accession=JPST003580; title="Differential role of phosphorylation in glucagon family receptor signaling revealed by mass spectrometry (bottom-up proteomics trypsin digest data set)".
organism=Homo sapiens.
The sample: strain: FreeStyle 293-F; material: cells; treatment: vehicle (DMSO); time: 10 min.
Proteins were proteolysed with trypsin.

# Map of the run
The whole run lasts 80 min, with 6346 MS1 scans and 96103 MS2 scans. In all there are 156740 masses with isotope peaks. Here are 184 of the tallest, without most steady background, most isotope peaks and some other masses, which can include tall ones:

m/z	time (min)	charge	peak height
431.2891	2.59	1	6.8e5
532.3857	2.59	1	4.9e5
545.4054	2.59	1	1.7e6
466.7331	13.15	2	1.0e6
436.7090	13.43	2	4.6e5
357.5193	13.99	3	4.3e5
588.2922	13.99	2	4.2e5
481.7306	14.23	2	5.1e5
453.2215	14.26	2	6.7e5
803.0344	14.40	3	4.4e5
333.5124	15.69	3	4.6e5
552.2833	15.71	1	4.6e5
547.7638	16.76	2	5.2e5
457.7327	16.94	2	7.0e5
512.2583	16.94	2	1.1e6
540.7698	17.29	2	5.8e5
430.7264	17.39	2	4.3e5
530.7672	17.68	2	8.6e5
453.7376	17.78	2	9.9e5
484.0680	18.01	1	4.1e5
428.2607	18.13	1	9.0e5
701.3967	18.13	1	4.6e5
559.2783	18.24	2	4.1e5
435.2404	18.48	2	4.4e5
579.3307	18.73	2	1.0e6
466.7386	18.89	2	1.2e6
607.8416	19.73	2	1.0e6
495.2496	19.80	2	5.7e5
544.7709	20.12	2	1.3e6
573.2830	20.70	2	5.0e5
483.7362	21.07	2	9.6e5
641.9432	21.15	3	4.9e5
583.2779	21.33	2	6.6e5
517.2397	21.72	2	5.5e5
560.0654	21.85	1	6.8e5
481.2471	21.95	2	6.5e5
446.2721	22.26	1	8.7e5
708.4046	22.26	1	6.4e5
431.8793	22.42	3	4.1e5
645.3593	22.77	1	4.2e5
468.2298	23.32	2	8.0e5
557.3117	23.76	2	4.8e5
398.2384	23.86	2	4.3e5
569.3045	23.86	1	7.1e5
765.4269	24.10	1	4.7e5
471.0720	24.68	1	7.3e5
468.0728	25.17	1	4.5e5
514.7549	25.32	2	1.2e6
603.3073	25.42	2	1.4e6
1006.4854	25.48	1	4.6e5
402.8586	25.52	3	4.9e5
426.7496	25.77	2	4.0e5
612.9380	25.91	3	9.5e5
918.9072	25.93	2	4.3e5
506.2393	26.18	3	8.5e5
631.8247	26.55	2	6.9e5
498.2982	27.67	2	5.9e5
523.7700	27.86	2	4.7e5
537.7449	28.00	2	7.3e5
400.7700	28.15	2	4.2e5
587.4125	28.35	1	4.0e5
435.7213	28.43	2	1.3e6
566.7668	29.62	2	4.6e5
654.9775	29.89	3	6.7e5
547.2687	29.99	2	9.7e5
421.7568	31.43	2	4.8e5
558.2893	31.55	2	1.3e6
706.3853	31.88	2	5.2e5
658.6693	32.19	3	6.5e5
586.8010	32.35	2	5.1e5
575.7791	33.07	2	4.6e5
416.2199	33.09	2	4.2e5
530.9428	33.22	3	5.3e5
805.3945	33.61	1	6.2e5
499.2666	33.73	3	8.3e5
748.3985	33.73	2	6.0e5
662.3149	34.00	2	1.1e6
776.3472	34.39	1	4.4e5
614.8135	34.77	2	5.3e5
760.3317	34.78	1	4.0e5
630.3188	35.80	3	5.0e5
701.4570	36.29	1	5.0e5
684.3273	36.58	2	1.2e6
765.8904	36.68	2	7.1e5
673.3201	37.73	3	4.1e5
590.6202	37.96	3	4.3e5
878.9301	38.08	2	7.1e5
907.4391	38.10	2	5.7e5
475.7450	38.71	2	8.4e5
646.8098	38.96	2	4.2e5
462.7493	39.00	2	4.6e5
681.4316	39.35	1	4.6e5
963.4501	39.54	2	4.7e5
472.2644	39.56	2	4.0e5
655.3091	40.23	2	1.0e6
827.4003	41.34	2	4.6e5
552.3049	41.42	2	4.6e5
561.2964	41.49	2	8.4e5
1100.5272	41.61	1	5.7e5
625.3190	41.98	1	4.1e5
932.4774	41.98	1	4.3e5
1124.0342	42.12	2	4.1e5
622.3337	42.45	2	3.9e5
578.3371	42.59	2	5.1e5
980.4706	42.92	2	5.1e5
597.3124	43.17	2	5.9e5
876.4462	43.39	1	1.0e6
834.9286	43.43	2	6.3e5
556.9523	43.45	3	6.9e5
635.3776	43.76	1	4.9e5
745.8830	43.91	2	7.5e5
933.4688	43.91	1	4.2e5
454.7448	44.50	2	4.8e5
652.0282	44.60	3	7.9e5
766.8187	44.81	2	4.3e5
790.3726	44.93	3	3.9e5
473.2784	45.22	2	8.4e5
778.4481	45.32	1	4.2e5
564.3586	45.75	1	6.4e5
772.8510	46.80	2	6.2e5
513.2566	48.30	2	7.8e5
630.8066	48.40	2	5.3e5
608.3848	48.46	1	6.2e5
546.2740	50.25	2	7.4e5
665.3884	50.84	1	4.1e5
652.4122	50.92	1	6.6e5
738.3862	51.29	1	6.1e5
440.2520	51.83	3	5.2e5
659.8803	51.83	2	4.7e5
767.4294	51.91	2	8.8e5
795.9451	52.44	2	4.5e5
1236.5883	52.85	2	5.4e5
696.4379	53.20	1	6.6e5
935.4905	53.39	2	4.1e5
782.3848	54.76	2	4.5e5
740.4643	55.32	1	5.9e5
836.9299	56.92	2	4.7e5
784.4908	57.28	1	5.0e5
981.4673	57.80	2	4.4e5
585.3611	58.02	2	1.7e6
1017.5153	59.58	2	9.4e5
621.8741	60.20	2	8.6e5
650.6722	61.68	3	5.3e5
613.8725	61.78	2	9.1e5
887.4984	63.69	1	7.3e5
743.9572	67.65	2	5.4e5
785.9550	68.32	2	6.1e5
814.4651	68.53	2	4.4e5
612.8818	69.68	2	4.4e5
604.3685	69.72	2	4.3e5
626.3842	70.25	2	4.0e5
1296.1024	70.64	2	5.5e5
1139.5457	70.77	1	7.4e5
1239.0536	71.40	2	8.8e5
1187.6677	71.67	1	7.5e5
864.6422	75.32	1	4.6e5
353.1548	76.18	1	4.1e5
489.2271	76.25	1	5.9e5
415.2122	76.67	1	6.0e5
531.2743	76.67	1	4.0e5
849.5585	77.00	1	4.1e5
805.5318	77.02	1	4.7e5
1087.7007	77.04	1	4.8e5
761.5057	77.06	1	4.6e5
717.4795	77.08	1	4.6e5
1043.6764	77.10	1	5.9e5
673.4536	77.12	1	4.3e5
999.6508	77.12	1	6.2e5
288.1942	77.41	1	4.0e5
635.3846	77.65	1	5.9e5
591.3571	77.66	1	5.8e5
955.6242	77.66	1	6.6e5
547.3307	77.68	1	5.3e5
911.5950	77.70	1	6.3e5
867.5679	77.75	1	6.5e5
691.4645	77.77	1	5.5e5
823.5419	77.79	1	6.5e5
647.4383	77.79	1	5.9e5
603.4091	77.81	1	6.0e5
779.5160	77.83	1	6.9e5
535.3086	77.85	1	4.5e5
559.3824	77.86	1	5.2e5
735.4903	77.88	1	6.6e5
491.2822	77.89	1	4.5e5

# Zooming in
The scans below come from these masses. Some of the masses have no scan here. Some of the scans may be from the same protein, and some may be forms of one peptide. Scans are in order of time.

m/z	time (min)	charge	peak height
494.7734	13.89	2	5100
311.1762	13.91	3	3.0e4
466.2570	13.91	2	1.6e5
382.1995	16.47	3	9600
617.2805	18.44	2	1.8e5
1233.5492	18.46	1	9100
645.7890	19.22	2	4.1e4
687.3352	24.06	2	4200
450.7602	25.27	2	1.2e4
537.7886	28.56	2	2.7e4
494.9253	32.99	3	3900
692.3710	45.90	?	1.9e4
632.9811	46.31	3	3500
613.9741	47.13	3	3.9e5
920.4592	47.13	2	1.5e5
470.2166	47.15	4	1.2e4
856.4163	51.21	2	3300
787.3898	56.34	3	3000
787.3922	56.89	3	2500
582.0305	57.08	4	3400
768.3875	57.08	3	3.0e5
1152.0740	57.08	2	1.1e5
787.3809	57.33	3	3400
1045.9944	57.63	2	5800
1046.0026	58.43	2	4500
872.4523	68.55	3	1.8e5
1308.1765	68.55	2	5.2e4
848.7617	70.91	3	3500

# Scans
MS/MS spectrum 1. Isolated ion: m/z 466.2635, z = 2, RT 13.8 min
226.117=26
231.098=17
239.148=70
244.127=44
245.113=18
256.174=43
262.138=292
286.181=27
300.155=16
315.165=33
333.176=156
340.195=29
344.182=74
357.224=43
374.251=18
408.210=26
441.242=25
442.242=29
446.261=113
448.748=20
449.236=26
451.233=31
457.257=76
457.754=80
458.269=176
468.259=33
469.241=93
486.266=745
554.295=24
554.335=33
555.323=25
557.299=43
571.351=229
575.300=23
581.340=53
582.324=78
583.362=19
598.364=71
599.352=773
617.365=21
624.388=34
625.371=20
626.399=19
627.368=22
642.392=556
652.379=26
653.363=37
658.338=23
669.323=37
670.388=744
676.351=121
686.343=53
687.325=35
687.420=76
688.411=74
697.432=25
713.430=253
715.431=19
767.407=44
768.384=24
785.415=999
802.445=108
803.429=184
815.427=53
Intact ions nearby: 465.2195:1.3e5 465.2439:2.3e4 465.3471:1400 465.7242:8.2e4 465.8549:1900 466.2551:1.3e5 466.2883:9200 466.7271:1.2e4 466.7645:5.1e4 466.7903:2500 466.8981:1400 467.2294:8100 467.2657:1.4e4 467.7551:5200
Interpretation: VRTELADK
Reliability: confident
Could also be: -
Source protein: Myosin-9 (MYH9, P35579)
Marked peaks: b7 at 785.42, b5 at 599.35, b4 at 486.27, b6 at 670.39, a6 at 642.39, y2 at 262.14, a4 at 458.27, y3 at 333.18, y6 at 676.35, y4 at 446.26, b4-NH3 at 469.24, prec-NH3²⁺ at 457.75, b5-NH3 at 582.32, prec-H2O²⁺ at 457.26, int. TEL at 344.18, b2-NH3 at 239.15, y7-NH3 at 815.43, b5-H2O at 581.34, y2-H2O at 244.13, b7-H2O at 767.41, b3 at 357.22, b2 at 256.17, y5-H2O at 557.30, b6-NH3 at 653.36, b4-H2O at 468.26, y3-H2O at 315.17, b3-NH3 at 340.20, b6-H2O at 652.38, b7-NH3 at 768.38, y6-H2O at 658.34, y5 at 575.30, y2-NH3 at 245.11, int. TE at 231.10, int. LAD at 300.16

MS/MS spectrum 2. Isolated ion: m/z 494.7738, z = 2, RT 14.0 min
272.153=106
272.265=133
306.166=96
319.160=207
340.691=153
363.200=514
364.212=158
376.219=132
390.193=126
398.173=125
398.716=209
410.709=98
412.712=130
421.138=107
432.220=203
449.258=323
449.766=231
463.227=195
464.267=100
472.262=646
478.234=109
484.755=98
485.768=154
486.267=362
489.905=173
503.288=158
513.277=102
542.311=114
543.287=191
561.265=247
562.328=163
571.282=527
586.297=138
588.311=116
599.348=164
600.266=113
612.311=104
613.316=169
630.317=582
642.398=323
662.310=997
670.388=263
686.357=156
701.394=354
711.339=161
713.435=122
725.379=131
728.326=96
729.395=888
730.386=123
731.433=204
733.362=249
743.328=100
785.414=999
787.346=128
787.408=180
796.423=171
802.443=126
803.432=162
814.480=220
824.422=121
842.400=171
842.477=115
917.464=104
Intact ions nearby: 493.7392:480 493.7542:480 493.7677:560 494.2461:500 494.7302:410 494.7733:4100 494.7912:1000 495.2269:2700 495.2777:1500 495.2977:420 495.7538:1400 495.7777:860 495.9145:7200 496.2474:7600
Interpretation: VRTELADK(+57.02)
Reliability: unlikely
Could also be: VRTELAD(+57.02)K, unlikely
The doubt is over which residue is modified.
Source protein: Myosin-9 (MYH9, P35579), if the peptide is right
Marked peaks (first sequence): b7 at 785.41, b4 at 486.27, b6 at 670.39, y6 at 733.36, y2 at 319.16, b5 at 599.35, y4 at 503.29, prec-H2O²⁺ at 485.77, y3 at 390.19

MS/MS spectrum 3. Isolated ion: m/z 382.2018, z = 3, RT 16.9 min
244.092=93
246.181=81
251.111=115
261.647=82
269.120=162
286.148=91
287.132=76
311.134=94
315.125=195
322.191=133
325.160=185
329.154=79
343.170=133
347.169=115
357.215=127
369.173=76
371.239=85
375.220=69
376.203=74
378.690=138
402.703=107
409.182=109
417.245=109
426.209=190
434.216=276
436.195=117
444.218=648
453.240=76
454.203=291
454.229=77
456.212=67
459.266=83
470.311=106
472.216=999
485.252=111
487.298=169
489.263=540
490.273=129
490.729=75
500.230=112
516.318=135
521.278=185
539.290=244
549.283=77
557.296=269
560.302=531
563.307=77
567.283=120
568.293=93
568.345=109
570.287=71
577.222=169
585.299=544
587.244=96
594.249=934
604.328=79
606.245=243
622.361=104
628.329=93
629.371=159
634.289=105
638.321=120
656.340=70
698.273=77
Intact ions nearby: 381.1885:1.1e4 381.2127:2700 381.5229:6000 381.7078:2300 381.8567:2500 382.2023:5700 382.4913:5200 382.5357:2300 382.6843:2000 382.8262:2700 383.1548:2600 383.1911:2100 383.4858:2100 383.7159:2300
Interpretation: ERGELANEVK
Reliability: confident
Could also be: -
Source protein: Myosin-9 (MYH9, P35579)
Marked peaks: b4 at 472.22, a4 at 444.22, b5 at 585.30, y4 at 489.26, y5 at 560.30, b4-H2O at 454.20, b3-H2O at 325.16, b2-NH3 at 269.12, b3 at 343.17, y3-H2O at 357.22, b6-H2O at 638.32, b5-H2O at 567.28, b2 at 286.15, y2 at 246.18, prec-H2O³⁺ at 376.20, b6 at 656.34, y3 at 375.22

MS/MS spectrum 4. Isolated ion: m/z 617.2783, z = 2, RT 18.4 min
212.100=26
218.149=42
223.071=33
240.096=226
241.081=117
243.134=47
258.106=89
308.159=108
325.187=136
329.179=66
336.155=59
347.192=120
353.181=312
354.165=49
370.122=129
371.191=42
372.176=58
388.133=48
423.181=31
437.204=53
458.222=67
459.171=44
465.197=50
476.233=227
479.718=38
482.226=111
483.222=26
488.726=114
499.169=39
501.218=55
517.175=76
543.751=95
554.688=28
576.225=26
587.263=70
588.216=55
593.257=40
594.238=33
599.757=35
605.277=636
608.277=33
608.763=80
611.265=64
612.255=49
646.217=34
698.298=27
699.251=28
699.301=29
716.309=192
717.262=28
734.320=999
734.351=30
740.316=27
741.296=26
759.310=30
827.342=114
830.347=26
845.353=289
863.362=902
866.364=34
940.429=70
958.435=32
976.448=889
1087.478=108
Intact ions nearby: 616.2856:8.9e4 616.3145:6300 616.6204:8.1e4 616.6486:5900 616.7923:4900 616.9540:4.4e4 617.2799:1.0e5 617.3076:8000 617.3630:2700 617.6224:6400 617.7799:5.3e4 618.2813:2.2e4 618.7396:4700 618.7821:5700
Interpretation: EQLEEEEEAK
Reliability: confident
Could also be: -
Source protein: Myosin-9 (MYH9, P35579)
Marked peaks: y6 at 734.32, y7 at 863.36, y8 at 976.45, y5 at 605.28, b3-H2O at 353.18, y7-H2O at 845.35, y4 at 476.23, b2-H2O at 240.10, y6-H2O at 716.31, int. EEE-H2O at 370.12, y3 at 347.19, b2-NH3 at 241.08, y8²⁺ at 488.73, b4-H2O at 482.23, y9-NH3 at 1087.48, y9-H2O²⁺ at 543.75, b2 at 258.11, prec-NH3²⁺ at 608.76, int. EEEE at 517.18, y5-H2O at 587.26, y4-H2O at 458.22, y3-H2O at 329.18, b5-H2O at 611.27, int. LEE at 372.18, int. LEEE at 501.22, b5-NH3 at 612.26, b3-NH3 at 354.17, int. EEE at 388.13, int. LE at 243.13, int. EEEA at 459.17, y2 at 218.15, b3 at 371.19, y8-H2O²⁺ at 479.72, prec-H2O²⁺ at 608.28, y8-H2O at 958.44, y7-H2O²⁺ at 423.18, b6-H2O at 740.32, b6-NH3 at 741.30

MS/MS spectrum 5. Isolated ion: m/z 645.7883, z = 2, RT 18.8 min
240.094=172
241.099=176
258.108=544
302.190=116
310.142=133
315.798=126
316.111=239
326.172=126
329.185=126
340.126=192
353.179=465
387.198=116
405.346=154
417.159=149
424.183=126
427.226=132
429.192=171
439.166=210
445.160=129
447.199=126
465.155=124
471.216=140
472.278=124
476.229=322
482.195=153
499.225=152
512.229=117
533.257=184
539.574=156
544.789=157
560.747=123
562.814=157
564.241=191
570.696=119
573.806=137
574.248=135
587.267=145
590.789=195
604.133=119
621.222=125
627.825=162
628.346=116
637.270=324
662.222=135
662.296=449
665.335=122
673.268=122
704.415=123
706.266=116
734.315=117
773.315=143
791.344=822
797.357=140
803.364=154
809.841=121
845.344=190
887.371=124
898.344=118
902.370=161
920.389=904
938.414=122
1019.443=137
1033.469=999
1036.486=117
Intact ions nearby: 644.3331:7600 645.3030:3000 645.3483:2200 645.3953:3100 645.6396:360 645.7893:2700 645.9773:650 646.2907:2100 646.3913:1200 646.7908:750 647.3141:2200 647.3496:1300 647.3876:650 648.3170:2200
Interpretation: EQLEEEE(+57.02)EAK
Reliability: possible
Could also be: EQLEEEEE(+57.02)AK, unlikely; EQLEEE(+57.02)EEAK, unlikely
The doubt is over which residue is modified.
Source protein: Myosin-9 (MYH9, P35579), if the peptide is right
Marked peaks (first sequence): y8 at 1033.47, y7 at 920.39, y6 at 791.34, b2 at 258.11, b3-H2O at 353.18, y5 at 662.30, prec-NH3²⁺ at 637.27, y4 at 533.26, b2-H2O at 240.09, y7-H2O at 902.37, int. EEE(+57.02) at 445.16, y3-H2O at 329.19

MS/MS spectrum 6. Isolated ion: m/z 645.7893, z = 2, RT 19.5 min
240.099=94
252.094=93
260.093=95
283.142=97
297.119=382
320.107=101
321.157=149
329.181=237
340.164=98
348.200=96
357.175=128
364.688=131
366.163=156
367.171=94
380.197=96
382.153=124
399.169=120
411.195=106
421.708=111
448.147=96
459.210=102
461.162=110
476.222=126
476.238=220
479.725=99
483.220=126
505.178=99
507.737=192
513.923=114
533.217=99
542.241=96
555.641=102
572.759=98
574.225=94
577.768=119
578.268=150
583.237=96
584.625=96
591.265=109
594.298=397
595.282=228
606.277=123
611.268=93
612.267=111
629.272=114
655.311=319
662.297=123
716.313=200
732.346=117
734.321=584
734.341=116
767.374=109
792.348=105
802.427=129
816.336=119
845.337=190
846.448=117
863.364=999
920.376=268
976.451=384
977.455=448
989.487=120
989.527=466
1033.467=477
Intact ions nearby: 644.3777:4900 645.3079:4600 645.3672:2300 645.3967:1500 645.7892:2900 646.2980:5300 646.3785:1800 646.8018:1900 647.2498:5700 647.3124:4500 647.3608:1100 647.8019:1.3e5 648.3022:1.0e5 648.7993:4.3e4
Interpretation: (+57.02)-EQLEEEEEAK
Reliability: unlikely
Could also be: E(+57.02)QLEEEEEAK, unlikely
The doubt is over which residue is modified.
Source protein: Myosin-9 (MYH9, P35579), if the peptide is right
Marked peaks (first sequence): y7 at 863.36, y6 at 734.32, y8+i at 977.46, y8 at 976.45, b2-H2O at 297.12, y3-H2O at 329.18, y4 at 476.24, y6-H2O at 716.31, y7-H2O at 845.34, b3-NH3 at 411.20, y4-NH3 at 459.21, y8-H2O²⁺ at 479.73

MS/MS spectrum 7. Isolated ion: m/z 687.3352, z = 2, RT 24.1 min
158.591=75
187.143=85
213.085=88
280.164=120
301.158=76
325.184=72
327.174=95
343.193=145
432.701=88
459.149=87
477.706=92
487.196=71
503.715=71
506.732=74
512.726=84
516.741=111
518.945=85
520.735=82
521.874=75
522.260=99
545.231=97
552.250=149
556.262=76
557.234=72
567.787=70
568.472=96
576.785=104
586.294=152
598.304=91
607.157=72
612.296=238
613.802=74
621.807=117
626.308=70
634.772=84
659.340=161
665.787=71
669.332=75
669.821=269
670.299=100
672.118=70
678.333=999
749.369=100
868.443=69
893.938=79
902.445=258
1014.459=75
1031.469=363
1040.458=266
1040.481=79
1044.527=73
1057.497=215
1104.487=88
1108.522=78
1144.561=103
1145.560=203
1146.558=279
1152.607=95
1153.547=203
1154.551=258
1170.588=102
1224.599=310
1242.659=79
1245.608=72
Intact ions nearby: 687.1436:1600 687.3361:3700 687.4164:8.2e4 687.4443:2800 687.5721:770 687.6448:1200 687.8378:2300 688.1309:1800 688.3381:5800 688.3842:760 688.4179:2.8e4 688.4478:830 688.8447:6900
Interpretation: QTLENERGELAN
Reliability: confident
Could also be: -
Source protein: Myosin-9 (MYH9, P35579)
Marked peaks: prec-H2O²⁺ at 678.33, y9 at 1031.47, b11-NH3 at 1224.60, b9-NH3 at 1040.46, b10-NH3+i at 1154.55, y8 at 902.45, b11-H2O²⁺ at 612.30, b9 at 1057.50, b10-NH3 at 1153.55, y6 at 659.34, b5 at 586.29, b3 at 343.19, b10-H2O²⁺ at 576.79, y10 at 1144.56, b10 at 1170.59, b2-NH3 at 213.09, b9-NH3²⁺ at 520.74, y9-NH3 at 1014.46, y11 at 1245.61, b3-H2O at 325.18

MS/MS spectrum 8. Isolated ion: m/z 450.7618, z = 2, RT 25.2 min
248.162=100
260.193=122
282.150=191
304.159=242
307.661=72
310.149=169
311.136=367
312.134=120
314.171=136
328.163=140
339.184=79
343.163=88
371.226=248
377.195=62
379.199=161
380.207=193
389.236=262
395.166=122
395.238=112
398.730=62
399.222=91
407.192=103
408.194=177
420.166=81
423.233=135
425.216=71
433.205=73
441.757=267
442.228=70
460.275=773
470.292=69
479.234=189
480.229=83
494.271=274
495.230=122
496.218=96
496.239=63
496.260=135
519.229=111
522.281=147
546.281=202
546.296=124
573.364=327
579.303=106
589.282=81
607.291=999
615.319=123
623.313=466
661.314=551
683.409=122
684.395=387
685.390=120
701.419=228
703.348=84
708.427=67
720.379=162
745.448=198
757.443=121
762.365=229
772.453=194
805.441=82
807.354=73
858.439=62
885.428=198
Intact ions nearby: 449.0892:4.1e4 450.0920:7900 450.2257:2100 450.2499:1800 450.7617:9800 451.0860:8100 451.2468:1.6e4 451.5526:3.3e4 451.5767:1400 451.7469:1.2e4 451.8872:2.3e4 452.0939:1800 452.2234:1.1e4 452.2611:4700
Interpretation: QAQIAELK
Reliability: confident
Could also be: -
Source protein: Myosin-9 (MYH9, P35579) (or a close relative)
Marked peaks: y4 at 460.28, b6-H2O at 623.31, y6-NH3 at 684.40, b3-NH3 at 311.14, y5 at 573.36, b5-H2O at 494.27, prec-H2O²⁺ at 441.76, y3 at 389.24, y3-H2O at 371.23, y6 at 701.42, y7 at 772.45, b3-H2O at 310.15, b3 at 328.16, int. IAE at 314.17, b4-H2O at 423.23, y2 at 260.19, y6-H2O at 683.41, int. QIAE at 442.23

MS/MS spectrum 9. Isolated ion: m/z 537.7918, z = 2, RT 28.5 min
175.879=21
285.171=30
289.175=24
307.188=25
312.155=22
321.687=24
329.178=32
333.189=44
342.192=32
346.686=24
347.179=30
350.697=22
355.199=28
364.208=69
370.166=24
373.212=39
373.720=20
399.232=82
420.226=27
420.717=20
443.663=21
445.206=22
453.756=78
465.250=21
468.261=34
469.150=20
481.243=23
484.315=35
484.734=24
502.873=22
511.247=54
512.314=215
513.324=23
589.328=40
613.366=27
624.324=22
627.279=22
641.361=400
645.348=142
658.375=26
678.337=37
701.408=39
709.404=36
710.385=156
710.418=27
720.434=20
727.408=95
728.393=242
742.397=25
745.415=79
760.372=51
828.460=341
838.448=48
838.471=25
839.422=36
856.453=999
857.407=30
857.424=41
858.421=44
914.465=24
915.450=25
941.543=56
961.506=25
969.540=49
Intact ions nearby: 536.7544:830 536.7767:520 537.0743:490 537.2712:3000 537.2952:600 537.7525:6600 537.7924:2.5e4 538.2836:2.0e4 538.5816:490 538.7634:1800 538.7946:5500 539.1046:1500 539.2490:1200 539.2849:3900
Interpretation: IRELESQIS
Reliability: confident
Could also be: -
Source protein: Myosin-9 (MYH9, P35579)
Marked peaks: b7 at 856.45, b5 at 641.36, a7 at 828.46, b6 at 728.39, b4 at 512.31, b6-H2O at 710.39, b3 at 399.23, a8 at 941.54, b8 at 969.54, b7-H2O at 838.45, b7-NH3 at 839.42, y3-H2O at 329.18, a5 at 613.37, y8 at 961.51, y8²⁺ at 481.24, b5-NH3 at 624.32

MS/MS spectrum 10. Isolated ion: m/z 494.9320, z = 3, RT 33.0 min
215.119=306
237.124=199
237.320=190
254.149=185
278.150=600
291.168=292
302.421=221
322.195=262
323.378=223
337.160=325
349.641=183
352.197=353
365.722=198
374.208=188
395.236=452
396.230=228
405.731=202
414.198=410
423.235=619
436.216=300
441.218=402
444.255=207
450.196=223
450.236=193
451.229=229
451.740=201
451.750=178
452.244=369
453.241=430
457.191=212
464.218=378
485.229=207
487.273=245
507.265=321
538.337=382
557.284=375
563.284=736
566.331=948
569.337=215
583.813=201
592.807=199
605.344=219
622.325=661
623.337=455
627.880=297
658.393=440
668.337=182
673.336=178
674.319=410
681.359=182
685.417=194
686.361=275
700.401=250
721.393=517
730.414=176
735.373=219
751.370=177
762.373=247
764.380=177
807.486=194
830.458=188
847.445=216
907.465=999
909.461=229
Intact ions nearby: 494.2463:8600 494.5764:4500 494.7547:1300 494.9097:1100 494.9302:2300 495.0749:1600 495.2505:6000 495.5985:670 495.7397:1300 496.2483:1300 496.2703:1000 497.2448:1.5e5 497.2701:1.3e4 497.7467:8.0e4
Interpretation: (+57.02)-QIATLHAQVADMK
Reliability: likely
Could also be: -
Source protein: Myosin-9 (MYH9, P35579), if the peptide is right
Marked peaks: b5-H2O at 566.33, y5 at 563.28, int. ATLH at 423.24, y2 at 278.15, b6 at 721.39, b4-H2O at 453.24, int. QVAD at 414.20, y6-NH3 at 674.32, y8-H2O²⁺ at 441.22, y4 at 464.22, y10²⁺ at 557.28, b8-NH3²⁺ at 452.24, b3-H2O at 352.20, int. HAQ at 337.16, y7 at 762.37, y11²⁺ at 592.81, b8-H2O²⁺ at 451.75, y6-H2O at 673.34

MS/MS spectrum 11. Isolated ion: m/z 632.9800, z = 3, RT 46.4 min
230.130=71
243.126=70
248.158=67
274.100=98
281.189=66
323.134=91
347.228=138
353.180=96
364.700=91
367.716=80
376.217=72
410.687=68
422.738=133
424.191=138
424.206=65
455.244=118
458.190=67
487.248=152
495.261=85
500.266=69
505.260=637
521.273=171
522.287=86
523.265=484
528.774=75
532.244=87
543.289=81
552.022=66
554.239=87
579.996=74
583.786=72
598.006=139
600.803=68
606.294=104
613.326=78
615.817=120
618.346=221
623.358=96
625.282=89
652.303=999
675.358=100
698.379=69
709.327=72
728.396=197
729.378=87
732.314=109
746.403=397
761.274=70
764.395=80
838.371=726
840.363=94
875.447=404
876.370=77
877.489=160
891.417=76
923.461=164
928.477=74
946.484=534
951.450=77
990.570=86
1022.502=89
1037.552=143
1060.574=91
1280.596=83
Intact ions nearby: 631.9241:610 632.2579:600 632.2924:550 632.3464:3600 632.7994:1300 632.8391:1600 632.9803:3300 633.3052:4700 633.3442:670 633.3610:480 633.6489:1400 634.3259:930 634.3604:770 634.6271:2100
Interpretation: HSQAVEE(+57.02)LAEQLEQTK
Reliability: possible
Could also be: HSQAVE(+57.02)ELAEQLEQTK, unlikely
The doubt is over which residue is modified.
Source protein: Myosin-9 (MYH9, P35579), if the peptide is right
Marked peaks (first sequence): b6 at 652.30, b7 at 838.37, y4 at 505.26, y8 at 946.48, b5 at 523.27, y7 at 875.45, y6 at 746.40, y5 at 618.35, y6-H2O at 728.40, y9-H2O²⁺ at 521.27, a8 at 923.46, y4-H2O at 487.25, b4 at 424.19, y6-H2O²⁺ at 364.70, b9 at 1022.50, y6-NH3 at 729.38, b8 at 951.45, y8-H2O at 928.48, y3 at 376.22, b7-H2O²⁺ at 410.69, y2 at 248.16

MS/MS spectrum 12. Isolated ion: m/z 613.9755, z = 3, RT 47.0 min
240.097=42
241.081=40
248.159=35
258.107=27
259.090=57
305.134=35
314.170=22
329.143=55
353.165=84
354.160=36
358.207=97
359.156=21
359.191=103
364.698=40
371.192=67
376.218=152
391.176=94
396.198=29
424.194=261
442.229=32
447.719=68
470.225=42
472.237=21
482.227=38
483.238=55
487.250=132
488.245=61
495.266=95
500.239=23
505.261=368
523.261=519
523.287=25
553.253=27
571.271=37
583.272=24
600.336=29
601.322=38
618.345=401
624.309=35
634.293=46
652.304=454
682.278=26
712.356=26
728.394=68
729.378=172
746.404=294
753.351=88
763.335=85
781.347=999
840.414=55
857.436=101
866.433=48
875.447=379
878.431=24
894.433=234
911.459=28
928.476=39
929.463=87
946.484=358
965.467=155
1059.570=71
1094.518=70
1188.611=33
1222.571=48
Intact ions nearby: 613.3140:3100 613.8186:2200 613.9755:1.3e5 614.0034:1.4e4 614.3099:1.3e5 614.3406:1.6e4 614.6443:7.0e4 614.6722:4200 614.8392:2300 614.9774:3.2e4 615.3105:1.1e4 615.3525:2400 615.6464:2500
Interpretation: HSQAVEELAEQLEQTK
Reliability: confident
Could also be: -
Source protein: Myosin-9 (MYH9, P35579)
Marked peaks: b7 at 781.35, b5 at 523.26, b6 at 652.30, y5 at 618.35, y7 at 875.45, y4 at 505.26, y8 at 946.48, y6 at 746.40, b4 at 424.19, b8 at 894.43, y6-NH3 at 729.38, b9 at 965.47, y3 at 376.22, y4-H2O at 487.25, y3-NH3 at 359.19, y7-H2O at 857.44, y3-H2O at 358.21, a5 at 495.27, b7²⁺ at 391.18, a7 at 753.35, y8-NH3 at 929.46, b7-H2O at 763.34, y9 at 1059.57, b10 at 1094.52, y6-H2O at 728.39, b8²⁺ at 447.72, int. EQL at 371.19, int. EE at 259.09, int. AEQ at 329.14, b9²⁺ at 483.24, a8 at 866.43, b11 at 1222.57, b6-H2O at 634.29, int. EQ-H2O at 240.10, y6-H2O²⁺ at 364.70, int. EE-H2O at 241.08, y8-H2O at 928.48, y5-NH3 at 601.32, a6 at 624.31, y2 at 248.16, y10 at 1188.61, int. LAEQ at 442.23, a4 at 396.20, y5-H2O at 600.34, int. EQ at 258.11, int. EQLE at 500.24, int. ELA at 314.17, int. LEQT at 472.24, int. EQT at 359.16

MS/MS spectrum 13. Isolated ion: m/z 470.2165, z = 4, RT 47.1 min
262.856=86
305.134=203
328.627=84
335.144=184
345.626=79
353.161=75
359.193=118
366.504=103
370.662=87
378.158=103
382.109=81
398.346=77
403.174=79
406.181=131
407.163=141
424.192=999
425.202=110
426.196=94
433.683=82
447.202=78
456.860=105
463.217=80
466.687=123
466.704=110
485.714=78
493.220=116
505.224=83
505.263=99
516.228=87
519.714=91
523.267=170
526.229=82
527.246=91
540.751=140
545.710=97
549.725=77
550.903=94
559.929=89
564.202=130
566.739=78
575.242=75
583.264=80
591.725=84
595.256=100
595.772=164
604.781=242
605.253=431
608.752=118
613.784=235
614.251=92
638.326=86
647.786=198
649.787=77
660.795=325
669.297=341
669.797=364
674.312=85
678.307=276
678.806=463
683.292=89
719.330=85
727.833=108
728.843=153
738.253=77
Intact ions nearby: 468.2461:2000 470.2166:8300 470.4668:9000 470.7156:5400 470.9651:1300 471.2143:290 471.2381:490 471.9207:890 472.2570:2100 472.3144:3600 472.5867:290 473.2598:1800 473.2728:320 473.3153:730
Interpretation: no peptide assigned

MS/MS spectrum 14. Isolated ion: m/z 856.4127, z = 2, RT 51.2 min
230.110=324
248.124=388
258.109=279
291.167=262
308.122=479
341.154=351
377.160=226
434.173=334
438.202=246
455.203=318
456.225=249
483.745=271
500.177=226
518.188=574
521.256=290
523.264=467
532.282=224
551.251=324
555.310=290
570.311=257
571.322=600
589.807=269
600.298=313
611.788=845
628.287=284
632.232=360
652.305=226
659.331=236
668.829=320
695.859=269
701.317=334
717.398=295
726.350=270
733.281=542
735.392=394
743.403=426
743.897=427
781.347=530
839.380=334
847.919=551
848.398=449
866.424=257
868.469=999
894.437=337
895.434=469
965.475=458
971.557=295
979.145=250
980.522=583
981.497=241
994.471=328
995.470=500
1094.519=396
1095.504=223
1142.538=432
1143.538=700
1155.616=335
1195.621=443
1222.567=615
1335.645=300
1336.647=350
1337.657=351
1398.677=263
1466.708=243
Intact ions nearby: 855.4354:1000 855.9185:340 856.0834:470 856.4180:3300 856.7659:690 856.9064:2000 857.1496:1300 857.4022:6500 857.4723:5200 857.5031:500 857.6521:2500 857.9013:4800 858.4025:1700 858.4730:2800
Compared with scan 12, this peptide measures about 128.09 Da lighter. Shared peaks include that scan's b5, b6, b7, b8, b9, b10 and b11. Shifted by that mass: scan 12's y3 to 248.12 (y2 here), y4 to 377.16 (y3 here).
Interpretation: HSQAVEELAEQLEQT
Reliability: confident
Could also be: -
Source protein: Myosin-9 (MYH9, P35579)
Marked peaks: b11²⁺ at 611.79, b11 at 1222.57, b7 at 781.35, b5 at 523.26, b9 at 965.48, b10 at 1094.52, y2 at 248.12, b12+2i at 1337.66, b12+i at 1336.65, b8 at 894.44, y2-H2O at 230.11, y5-H2O at 600.30, b12 at 1335.65, b12-H2O²⁺ at 659.33, y3 at 377.16, b6 at 652.31

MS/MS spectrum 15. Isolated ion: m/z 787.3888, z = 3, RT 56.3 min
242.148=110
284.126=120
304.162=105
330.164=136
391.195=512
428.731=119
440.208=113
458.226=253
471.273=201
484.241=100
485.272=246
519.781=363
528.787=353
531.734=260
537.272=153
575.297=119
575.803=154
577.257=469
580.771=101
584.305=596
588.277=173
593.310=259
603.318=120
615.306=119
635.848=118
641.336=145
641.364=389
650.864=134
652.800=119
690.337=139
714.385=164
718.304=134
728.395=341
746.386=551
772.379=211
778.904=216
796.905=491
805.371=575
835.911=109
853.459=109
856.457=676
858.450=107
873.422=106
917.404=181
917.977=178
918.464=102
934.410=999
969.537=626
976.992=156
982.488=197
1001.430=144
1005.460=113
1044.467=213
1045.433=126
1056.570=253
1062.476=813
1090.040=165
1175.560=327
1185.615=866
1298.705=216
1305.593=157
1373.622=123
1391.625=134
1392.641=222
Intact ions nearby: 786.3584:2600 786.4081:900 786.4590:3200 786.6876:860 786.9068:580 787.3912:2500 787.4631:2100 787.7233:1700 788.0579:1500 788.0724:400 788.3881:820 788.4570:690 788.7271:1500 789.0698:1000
Against scan 9, this peptide measures about 1285.58 Da heavier. Shared peaks include scan 9's b5, b6, b7 and b8.
Interpretation: IRELESQISELQEDLE(+57.02)SER
Reliability: probable
Could also be: -
Source protein: Myosin-9 (MYH9, P35579)
Marked peaks: y7 at 934.41, b10 at 1185.62, y8 at 1062.48, b7 at 856.46, b8 at 969.54, b10-H2O²⁺ at 584.31, y6 at 805.37, y3 at 391.20, y4 at 577.26, b5 at 641.36, b9-H2O²⁺ at 519.78, b9²⁺ at 528.79, b6 at 728.40, y9 at 1175.56, y8²⁺ at 531.73, b10²⁺ at 593.31, int. LESQ at 458.23, b9 at 1056.57, b8²⁺ at 485.27, b11 at 1298.71, y8-H2O at 1044.47, y9²⁺ at 588.28, b16-NH3²⁺ at 976.99, b11-NH3²⁺ at 641.34, y5 at 690.34, int. LES at 330.16, y11 at 1391.63, y8-NH3 at 1045.43, y11-H2O at 1373.62, b7²⁺ at 428.73, y10²⁺ at 652.80, int. QI at 242.15, b14²⁺ at 835.91, y2 at 304.16

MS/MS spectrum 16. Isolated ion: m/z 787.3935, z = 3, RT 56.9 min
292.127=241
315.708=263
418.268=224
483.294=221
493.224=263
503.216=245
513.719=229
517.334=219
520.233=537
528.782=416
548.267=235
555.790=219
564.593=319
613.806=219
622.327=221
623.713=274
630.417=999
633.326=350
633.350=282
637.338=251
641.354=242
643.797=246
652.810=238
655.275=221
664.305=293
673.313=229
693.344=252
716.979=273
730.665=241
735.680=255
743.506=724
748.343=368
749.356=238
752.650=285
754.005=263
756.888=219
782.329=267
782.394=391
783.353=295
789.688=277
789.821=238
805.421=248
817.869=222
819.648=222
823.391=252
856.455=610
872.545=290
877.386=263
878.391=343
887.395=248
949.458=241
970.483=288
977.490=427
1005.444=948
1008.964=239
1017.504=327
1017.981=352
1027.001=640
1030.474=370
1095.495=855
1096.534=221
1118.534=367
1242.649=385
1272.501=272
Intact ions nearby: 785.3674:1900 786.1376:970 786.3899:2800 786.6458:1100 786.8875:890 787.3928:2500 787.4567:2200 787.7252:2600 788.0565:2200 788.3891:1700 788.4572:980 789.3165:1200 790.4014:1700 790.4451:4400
Same precursor as scan 15. A modification may sit on another residue here, which would move the fragments between the two sites. The peaks in common include that scan's b5, b7, b9²⁺ and y10²⁺.
Interpretation: IRELESQISE(+57.02)LQEDLESER
Reliability: probable
Could also be: -
Source protein: Myosin-9 (MYH9, P35579)
Marked peaks: y8 at 1005.44, b7 at 856.46, y4 at 520.23, b9²⁺ at 528.78, b10 at 1242.65, y6 at 748.34, y9 at 1118.53, y5 at 633.33, y7 at 877.39, y10-H2O²⁺ at 643.80, y4-NH3 at 503.22, b5 at 641.35, y10²⁺ at 652.81

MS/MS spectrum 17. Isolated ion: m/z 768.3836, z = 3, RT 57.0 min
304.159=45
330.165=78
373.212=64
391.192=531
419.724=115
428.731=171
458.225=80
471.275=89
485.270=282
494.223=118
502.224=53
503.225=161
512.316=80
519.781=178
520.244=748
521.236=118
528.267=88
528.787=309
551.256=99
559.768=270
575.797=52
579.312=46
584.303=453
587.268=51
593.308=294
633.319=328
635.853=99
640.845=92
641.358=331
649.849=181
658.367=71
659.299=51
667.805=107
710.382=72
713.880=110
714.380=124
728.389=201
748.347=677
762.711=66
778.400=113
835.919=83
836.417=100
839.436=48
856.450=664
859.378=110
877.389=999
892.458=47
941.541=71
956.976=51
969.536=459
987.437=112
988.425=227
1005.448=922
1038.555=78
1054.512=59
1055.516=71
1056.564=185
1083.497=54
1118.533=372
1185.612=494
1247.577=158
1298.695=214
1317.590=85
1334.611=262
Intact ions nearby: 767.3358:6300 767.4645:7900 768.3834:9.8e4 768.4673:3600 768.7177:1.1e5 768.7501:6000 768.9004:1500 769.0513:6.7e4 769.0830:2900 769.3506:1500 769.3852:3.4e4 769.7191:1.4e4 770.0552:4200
Compared with scan 15, this peptide measures about 57.02 Da lighter. Recurring here: scan 15's b9, b9²⁺, b10, b10²⁺, b11, b14²⁺, y2 and y3. Moved by the same mass, divided by the ion's charge: scan 15's y5 to 633.32, y6 to 748.35, y7 to 877.39, y8 to 1005.45, y8²⁺ to 503.23.
Interpretation: IRELESQISELQEDLESER
Reliability: confident
Could also be: -
Source protein: Myosin-9 (MYH9, P35579)
Marked peaks: y7 at 877.39, y8 at 1005.45, y6 at 748.35, b7 at 856.45, y3 at 391.19, b10 at 1185.61, b8 at 969.54, b10-H2O²⁺ at 584.30, y9 at 1118.53, b5 at 641.36, y5 at 633.32, b9²⁺ at 528.79, b10²⁺ at 593.31, b8²⁺ at 485.27, y9²⁺ at 559.77, y11 at 1334.61, y8-NH3 at 988.43, b11 at 1298.70, b6 at 728.39, b9 at 1056.56, b11²⁺ at 649.85, b9-H2O²⁺ at 519.78, b7²⁺ at 428.73, y8²⁺ at 503.23, y10 at 1247.58, b12²⁺+i at 714.38, y8-H2O²⁺ at 494.22, b7-H2O²⁺ at 419.72, b13²⁺ at 778.40, y8-H2O at 987.44, b12²⁺ at 713.88, y7-H2O at 859.38, y11²⁺ at 667.81, b14²⁺+i at 836.42, y9-NH3²⁺ at 551.26, b11-H2O²⁺ at 640.85, y11-NH3 at 1317.59, b14²⁺ at 835.92, int. LESQ at 458.23, b4 at 512.32, b9-H2O at 1038.56, int. LES at 330.17, b6-H2O at 710.38, a8 at 941.54, prec-NH3³⁺ at 762.71, y4-H2O at 502.22, b16²⁺ at 956.98, y11-NH3²⁺ at 659.30, b7-NH3 at 839.44, b15²⁺ at 892.46, y2 at 304.16

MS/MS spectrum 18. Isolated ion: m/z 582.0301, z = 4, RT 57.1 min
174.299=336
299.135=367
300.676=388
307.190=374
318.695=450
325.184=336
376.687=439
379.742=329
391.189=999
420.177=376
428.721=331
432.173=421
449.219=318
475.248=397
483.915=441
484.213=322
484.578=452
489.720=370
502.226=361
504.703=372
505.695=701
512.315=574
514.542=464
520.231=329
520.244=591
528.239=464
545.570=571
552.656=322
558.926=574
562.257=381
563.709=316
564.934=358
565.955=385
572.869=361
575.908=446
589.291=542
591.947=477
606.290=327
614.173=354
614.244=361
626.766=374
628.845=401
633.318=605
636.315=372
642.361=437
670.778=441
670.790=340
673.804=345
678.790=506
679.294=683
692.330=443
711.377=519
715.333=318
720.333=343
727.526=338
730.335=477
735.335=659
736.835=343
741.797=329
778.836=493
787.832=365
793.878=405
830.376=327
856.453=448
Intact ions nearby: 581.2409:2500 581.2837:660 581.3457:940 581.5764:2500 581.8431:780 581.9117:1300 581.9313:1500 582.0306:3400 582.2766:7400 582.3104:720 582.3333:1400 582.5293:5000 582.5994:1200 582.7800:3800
Interpretation: IRELESQISELQEDLESER with a sodium ion in place of a proton (+21.982 Da) (unlocalised)
Reliability: possible
Could also be: -
Source protein: Myosin-9 (MYH9, P35579), if the peptide is right
Marked peaks: y3 at 391.19, y11²⁺+i at 679.29, y12²⁺ at 735.34, y5 at 633.32, b4 at 512.32, b6-NH3 at 711.38, y11²⁺ at 678.79, y6-H2O at 730.34, b7 at 856.45, y10-NH3²⁺ at 626.77, y4-H2O at 502.23, b7²⁺ at 428.72, y4 at 520.23

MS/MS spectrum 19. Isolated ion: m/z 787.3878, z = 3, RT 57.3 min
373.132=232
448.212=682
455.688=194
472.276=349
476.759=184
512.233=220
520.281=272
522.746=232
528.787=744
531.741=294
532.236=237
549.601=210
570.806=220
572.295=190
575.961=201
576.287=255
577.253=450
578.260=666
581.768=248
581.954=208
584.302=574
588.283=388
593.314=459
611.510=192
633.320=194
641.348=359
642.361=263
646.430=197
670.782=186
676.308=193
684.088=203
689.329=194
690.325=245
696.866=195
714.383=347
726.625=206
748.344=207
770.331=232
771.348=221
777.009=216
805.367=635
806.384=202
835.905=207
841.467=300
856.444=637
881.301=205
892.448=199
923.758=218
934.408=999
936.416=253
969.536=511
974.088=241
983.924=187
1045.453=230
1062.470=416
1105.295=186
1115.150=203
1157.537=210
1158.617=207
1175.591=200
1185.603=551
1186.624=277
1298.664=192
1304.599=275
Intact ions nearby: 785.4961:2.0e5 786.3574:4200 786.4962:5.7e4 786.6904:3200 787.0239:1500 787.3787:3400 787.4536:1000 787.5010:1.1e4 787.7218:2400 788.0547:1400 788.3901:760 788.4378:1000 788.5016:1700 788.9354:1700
The same precursor as scan 15. A modification may sit on another residue here, which would move the fragments between the two sites. Shared peaks include that scan's b10²⁺, b14²⁺, y4, y6, y7, y8, y8²⁺ and y9²⁺.
Interpretation: IRELESQISELQEDLESE(+57.02)R
Reliability: likely
Could also be: -
Source protein: Myosin-9 (MYH9, P35579), if the peptide is right
Marked peaks: y7 at 934.41, b9²⁺ at 528.79, y3 at 448.21, b7 at 856.44, y6 at 805.37, b10-H2O²⁺ at 584.30, b10 at 1185.60, b8 at 969.54, b10²⁺ at 593.31, y4 at 577.25, y8 at 1062.47, y9²⁺ at 588.28, b11-NH3²⁺ at 641.35, y8²⁺ at 531.74, y10 at 1304.60, b9-NH3²⁺ at 520.28, int. QED at 373.13, y8-NH3 at 1045.45, y9-H2O at 1157.54, b14²⁺ at 835.91, b15²⁺ at 892.45, b8-NH3²⁺ at 476.76

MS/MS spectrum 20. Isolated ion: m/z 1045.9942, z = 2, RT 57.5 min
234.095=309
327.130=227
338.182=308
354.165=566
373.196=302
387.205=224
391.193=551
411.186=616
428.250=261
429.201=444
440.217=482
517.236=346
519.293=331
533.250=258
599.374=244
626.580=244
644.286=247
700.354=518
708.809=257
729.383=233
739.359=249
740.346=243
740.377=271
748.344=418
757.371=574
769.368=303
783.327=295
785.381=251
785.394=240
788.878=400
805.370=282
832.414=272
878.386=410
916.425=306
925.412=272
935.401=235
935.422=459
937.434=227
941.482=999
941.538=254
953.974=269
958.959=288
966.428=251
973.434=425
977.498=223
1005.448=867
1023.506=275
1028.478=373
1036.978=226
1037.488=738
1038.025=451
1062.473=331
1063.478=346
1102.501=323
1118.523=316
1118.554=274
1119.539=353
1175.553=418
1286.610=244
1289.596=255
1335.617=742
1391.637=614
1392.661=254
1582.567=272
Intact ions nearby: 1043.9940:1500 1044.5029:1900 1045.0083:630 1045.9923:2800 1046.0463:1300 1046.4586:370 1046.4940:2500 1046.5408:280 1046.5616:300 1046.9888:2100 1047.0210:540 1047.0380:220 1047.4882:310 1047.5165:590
Interpretation: (+57.02)-ELESQISELQEDLESER
Reliability: unlikely
Could also be: ELE(+57.02)SQISELQEDLESER, unlikely
The doubt is over which residue is modified.
Source protein: Myosin-9 (MYH9, P35579), if the peptide is right
Marked peaks (first sequence): y8 at 1005.45, prec-NH3²⁺ at 1037.49, b3-H2O at 411.19, b6 at 757.37, y3 at 391.19, b3 at 429.20, b8 at 973.43, y6 at 748.34, y9 at 1118.52, b6-H2O at 739.36, b5 at 644.29, b6-NH3 at 740.35, prec-H2O²⁺ at 1036.98

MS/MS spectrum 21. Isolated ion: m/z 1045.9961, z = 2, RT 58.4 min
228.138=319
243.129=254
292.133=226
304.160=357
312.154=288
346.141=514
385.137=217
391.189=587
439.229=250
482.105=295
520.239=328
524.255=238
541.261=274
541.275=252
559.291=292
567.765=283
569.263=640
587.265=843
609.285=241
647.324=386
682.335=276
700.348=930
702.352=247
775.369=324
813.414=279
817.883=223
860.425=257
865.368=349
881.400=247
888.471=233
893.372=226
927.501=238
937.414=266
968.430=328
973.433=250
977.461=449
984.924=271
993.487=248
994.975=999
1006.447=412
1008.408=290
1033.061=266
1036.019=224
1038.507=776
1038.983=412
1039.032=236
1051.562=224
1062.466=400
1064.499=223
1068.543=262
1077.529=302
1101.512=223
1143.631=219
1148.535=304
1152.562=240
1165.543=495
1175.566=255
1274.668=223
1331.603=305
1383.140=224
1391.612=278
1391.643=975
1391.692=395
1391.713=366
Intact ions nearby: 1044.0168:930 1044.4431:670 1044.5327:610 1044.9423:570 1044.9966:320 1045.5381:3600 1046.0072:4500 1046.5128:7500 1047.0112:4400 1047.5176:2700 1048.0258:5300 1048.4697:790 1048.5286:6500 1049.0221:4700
Interpretation: ELESQISELQE(+57.02)DLESER
Reliability: possible
Could also be: ELESQISELQED(+57.02)LESER, unlikely; ELESQISELQEDLE(+57.02)SER, unlikely
The doubt is over which residue is modified.
Source protein: Myosin-9 (MYH9, P35579), if the peptide is right
Marked peaks (first sequence): y11 at 1391.64, b6 at 700.35, b5 at 587.27, b5-H2O at 569.26, y3 at 391.19, y8 at 1062.47, y2 at 304.16, y4 at 520.24, b6-H2O at 682.34, y9 at 1175.57, b2 at 243.13

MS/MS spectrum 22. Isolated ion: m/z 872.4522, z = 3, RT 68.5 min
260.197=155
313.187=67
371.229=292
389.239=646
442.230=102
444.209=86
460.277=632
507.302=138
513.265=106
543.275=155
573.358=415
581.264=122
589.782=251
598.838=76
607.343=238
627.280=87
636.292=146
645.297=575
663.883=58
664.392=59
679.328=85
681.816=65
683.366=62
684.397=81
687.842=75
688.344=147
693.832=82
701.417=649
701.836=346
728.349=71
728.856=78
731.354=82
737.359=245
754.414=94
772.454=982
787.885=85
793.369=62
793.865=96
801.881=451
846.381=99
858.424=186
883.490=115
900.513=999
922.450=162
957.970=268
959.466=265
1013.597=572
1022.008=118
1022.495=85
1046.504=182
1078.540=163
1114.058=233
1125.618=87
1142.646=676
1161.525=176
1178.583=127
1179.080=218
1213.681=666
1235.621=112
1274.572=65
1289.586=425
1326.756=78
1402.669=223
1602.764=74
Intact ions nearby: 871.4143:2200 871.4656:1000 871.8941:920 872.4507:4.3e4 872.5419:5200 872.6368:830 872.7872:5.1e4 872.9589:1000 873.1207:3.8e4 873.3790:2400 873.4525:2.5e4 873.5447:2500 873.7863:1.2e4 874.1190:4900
Relative to scan 8, the neutral mass is about 1714.83 Da heavier. The peaks in common include that scan's y2, y3, y4, y5, y6 and y7.
Interpretation: KLEGDSTDLSDQIAELQAQIAELK
Reliability: confident
Could also be: -
Source protein: Myosin-9 (MYH9, P35579)
Marked peaks: y8 at 900.51, y7 at 772.45, y10 at 1142.65, y11 at 1213.68, y6 at 701.42, y3 at 389.24, y4 at 460.28, b12²⁺ at 645.30, y9 at 1013.60, b15²⁺ at 801.88, b12 at 1289.59, y5 at 573.36, b13²⁺ at 701.84, b3 at 371.23, b18²⁺ at 957.97, b9 at 959.47, b14²⁺ at 737.36, y11²⁺ at 607.34, b21²⁺ at 1114.06, b13 at 1402.67, y22-NH3²⁺ at 1179.08, b16²⁺ at 858.42, b10 at 1046.50, b11 at 1161.53, b20²⁺ at 1078.54, b17²⁺ at 922.45, b5 at 543.28, y2 at 260.20, b12-H2O²⁺ at 636.29, y9²⁺ at 507.30, b22²⁺ at 1178.58, b11²⁺ at 581.26, b19²⁺ at 1022.01, y8-NH3 at 883.49, y23-NH3²⁺ at 1235.62, int. QIAE at 442.23, b8 at 846.38, b15-NH3²⁺+i at 793.87, y10-NH3 at 1125.62, int. LSDQ at 444.21, b7 at 731.35, y6-NH3 at 684.40, b14-H2O²⁺+i at 728.86, y12 at 1326.76, y11-NH3²⁺ at 598.84, b15 at 1602.76, b14-H2O²⁺ at 728.35, int. QIA at 313.19, b15-NH3²⁺ at 793.37, y12²⁺ at 663.88

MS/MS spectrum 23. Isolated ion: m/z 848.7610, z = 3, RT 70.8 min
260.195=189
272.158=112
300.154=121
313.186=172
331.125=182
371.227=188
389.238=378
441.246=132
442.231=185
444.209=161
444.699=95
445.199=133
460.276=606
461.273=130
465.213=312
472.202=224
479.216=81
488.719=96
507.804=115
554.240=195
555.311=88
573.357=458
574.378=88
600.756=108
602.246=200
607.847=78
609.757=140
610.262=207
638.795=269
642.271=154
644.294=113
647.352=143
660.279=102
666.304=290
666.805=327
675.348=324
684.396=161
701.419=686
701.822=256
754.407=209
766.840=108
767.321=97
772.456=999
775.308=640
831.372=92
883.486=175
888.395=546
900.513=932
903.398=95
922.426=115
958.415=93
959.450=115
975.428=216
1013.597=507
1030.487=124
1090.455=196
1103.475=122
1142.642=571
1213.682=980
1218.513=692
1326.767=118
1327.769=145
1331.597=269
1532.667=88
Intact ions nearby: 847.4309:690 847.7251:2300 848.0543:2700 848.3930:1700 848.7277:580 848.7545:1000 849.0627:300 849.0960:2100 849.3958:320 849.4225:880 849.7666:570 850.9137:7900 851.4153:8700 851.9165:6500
Interpretation: LE(+57.02)GDSTDLSDQIAELQAQIAELK
Reliability: unlikely
Could also be: (+57.02)-LEGDSTDLSDQIAELQAQIAELK, unlikely; LEGD(+57.02)STDLSDQIAELQAQIAELK, unlikely
The doubt is over which residue is modified.
Source protein: Myosin-9 (MYH9, P35579), if the peptide is right
Marked peaks (first sequence): y7 at 772.46, y11 at 1213.68, y8 at 900.51, b11 at 1218.51, y6 at 701.42, b7 at 775.31, y4 at 460.28, y10 at 1142.64, b8 at 888.40, y9 at 1013.60, y5 at 573.36, y3 at 389.24, b12 at 1331.60, b4 at 472.20, b9 at 975.43, b10 at 1090.46, y2 at 260.20, y3-H2O at 371.23, int. QIAE at 442.23, int. SDQ at 331.13, y8-NH3 at 883.49, int. QIA at 313.19, y6-NH3 at 684.40, a4 at 444.21, b6-H2O at 642.27, y12+i at 1327.77, int. LQAQ at 441.25, b2 at 300.15, y12 at 1326.77, a2 at 272.16, b6 at 660.28

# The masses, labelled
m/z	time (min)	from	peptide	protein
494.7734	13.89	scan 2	VRTELADK(+57.02) (only a guess)	MYH9, if the peptide is right
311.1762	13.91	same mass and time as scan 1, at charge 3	VRTELADK	MYH9
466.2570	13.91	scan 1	VRTELADK	MYH9
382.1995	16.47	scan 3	ERGELANEVK	MYH9
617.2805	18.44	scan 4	EQLEEEEEAK	MYH9
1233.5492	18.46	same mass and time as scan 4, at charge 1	EQLEEEEEAK	MYH9
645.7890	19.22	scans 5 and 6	EQLEEEE(+57.02)EAK (only a guess)	MYH9, if the peptide is right
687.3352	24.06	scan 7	QTLENERGELAN	MYH9
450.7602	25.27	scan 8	QAQIAELK	MYH9 (or a close relative)
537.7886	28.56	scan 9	IRELESQIS	MYH9
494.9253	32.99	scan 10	(+57.02)-QIATLHAQVADMK (uncertain)	MYH9, if the peptide is right
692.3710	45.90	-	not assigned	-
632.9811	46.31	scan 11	HSQAVEE(+57.02)LAEQLEQTK (uncertain)	MYH9, if the peptide is right
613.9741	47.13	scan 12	HSQAVEELAEQLEQTK	MYH9
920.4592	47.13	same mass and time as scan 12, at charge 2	HSQAVEELAEQLEQTK	MYH9
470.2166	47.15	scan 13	not assigned	-
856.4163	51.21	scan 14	HSQAVEELAEQLEQT	MYH9
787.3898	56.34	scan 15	IRELESQISELQEDLE(+57.02)SER	MYH9
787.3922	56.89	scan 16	IRELESQISE(+57.02)LQEDLESER	MYH9
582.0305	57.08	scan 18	IRELESQISELQEDLESER with a sodium ion in place of a proton (+21.982 Da); the site is not settled (only a guess)	MYH9, if the peptide is right
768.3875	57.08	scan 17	IRELESQISELQEDLESER	MYH9
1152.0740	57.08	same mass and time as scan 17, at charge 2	IRELESQISELQEDLESER	MYH9
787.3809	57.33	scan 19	IRELESQISELQEDLESE(+57.02)R (uncertain)	MYH9, if the peptide is right
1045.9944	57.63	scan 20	(+57.02)-ELESQISELQEDLESER (only a guess)	MYH9, if the peptide is right
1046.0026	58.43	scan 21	ELESQISELQE(+57.02)DLESER (only a guess)	MYH9, if the peptide is right
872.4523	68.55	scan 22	KLEGDSTDLSDQIAELQAQIAELK	MYH9
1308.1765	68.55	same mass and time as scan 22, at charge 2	KLEGDSTDLSDQIAELQAQIAELK	MYH9
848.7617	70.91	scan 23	LE(+57.02)GDSTDLSDQIAELQAQIAELK (only a guess)	MYH9, if the peptide is right

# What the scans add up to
- Scans 1, 3, 4, 7, 8, 9, 12, 14, 15, 16, 17 and 22: 10 peptides of Myosin-9 (MYH9, P35579). These scans cover residues 1052-1075, 1106-1124, 1194-1209, 1220-1234, 1267-1274 and 1343-1352 of its 1960 residues. 1 of the peptides could also come from a close relative. Scans 2, 5, 6, 10, 11, 18, 19, 20, 21 and 23 may belong here too.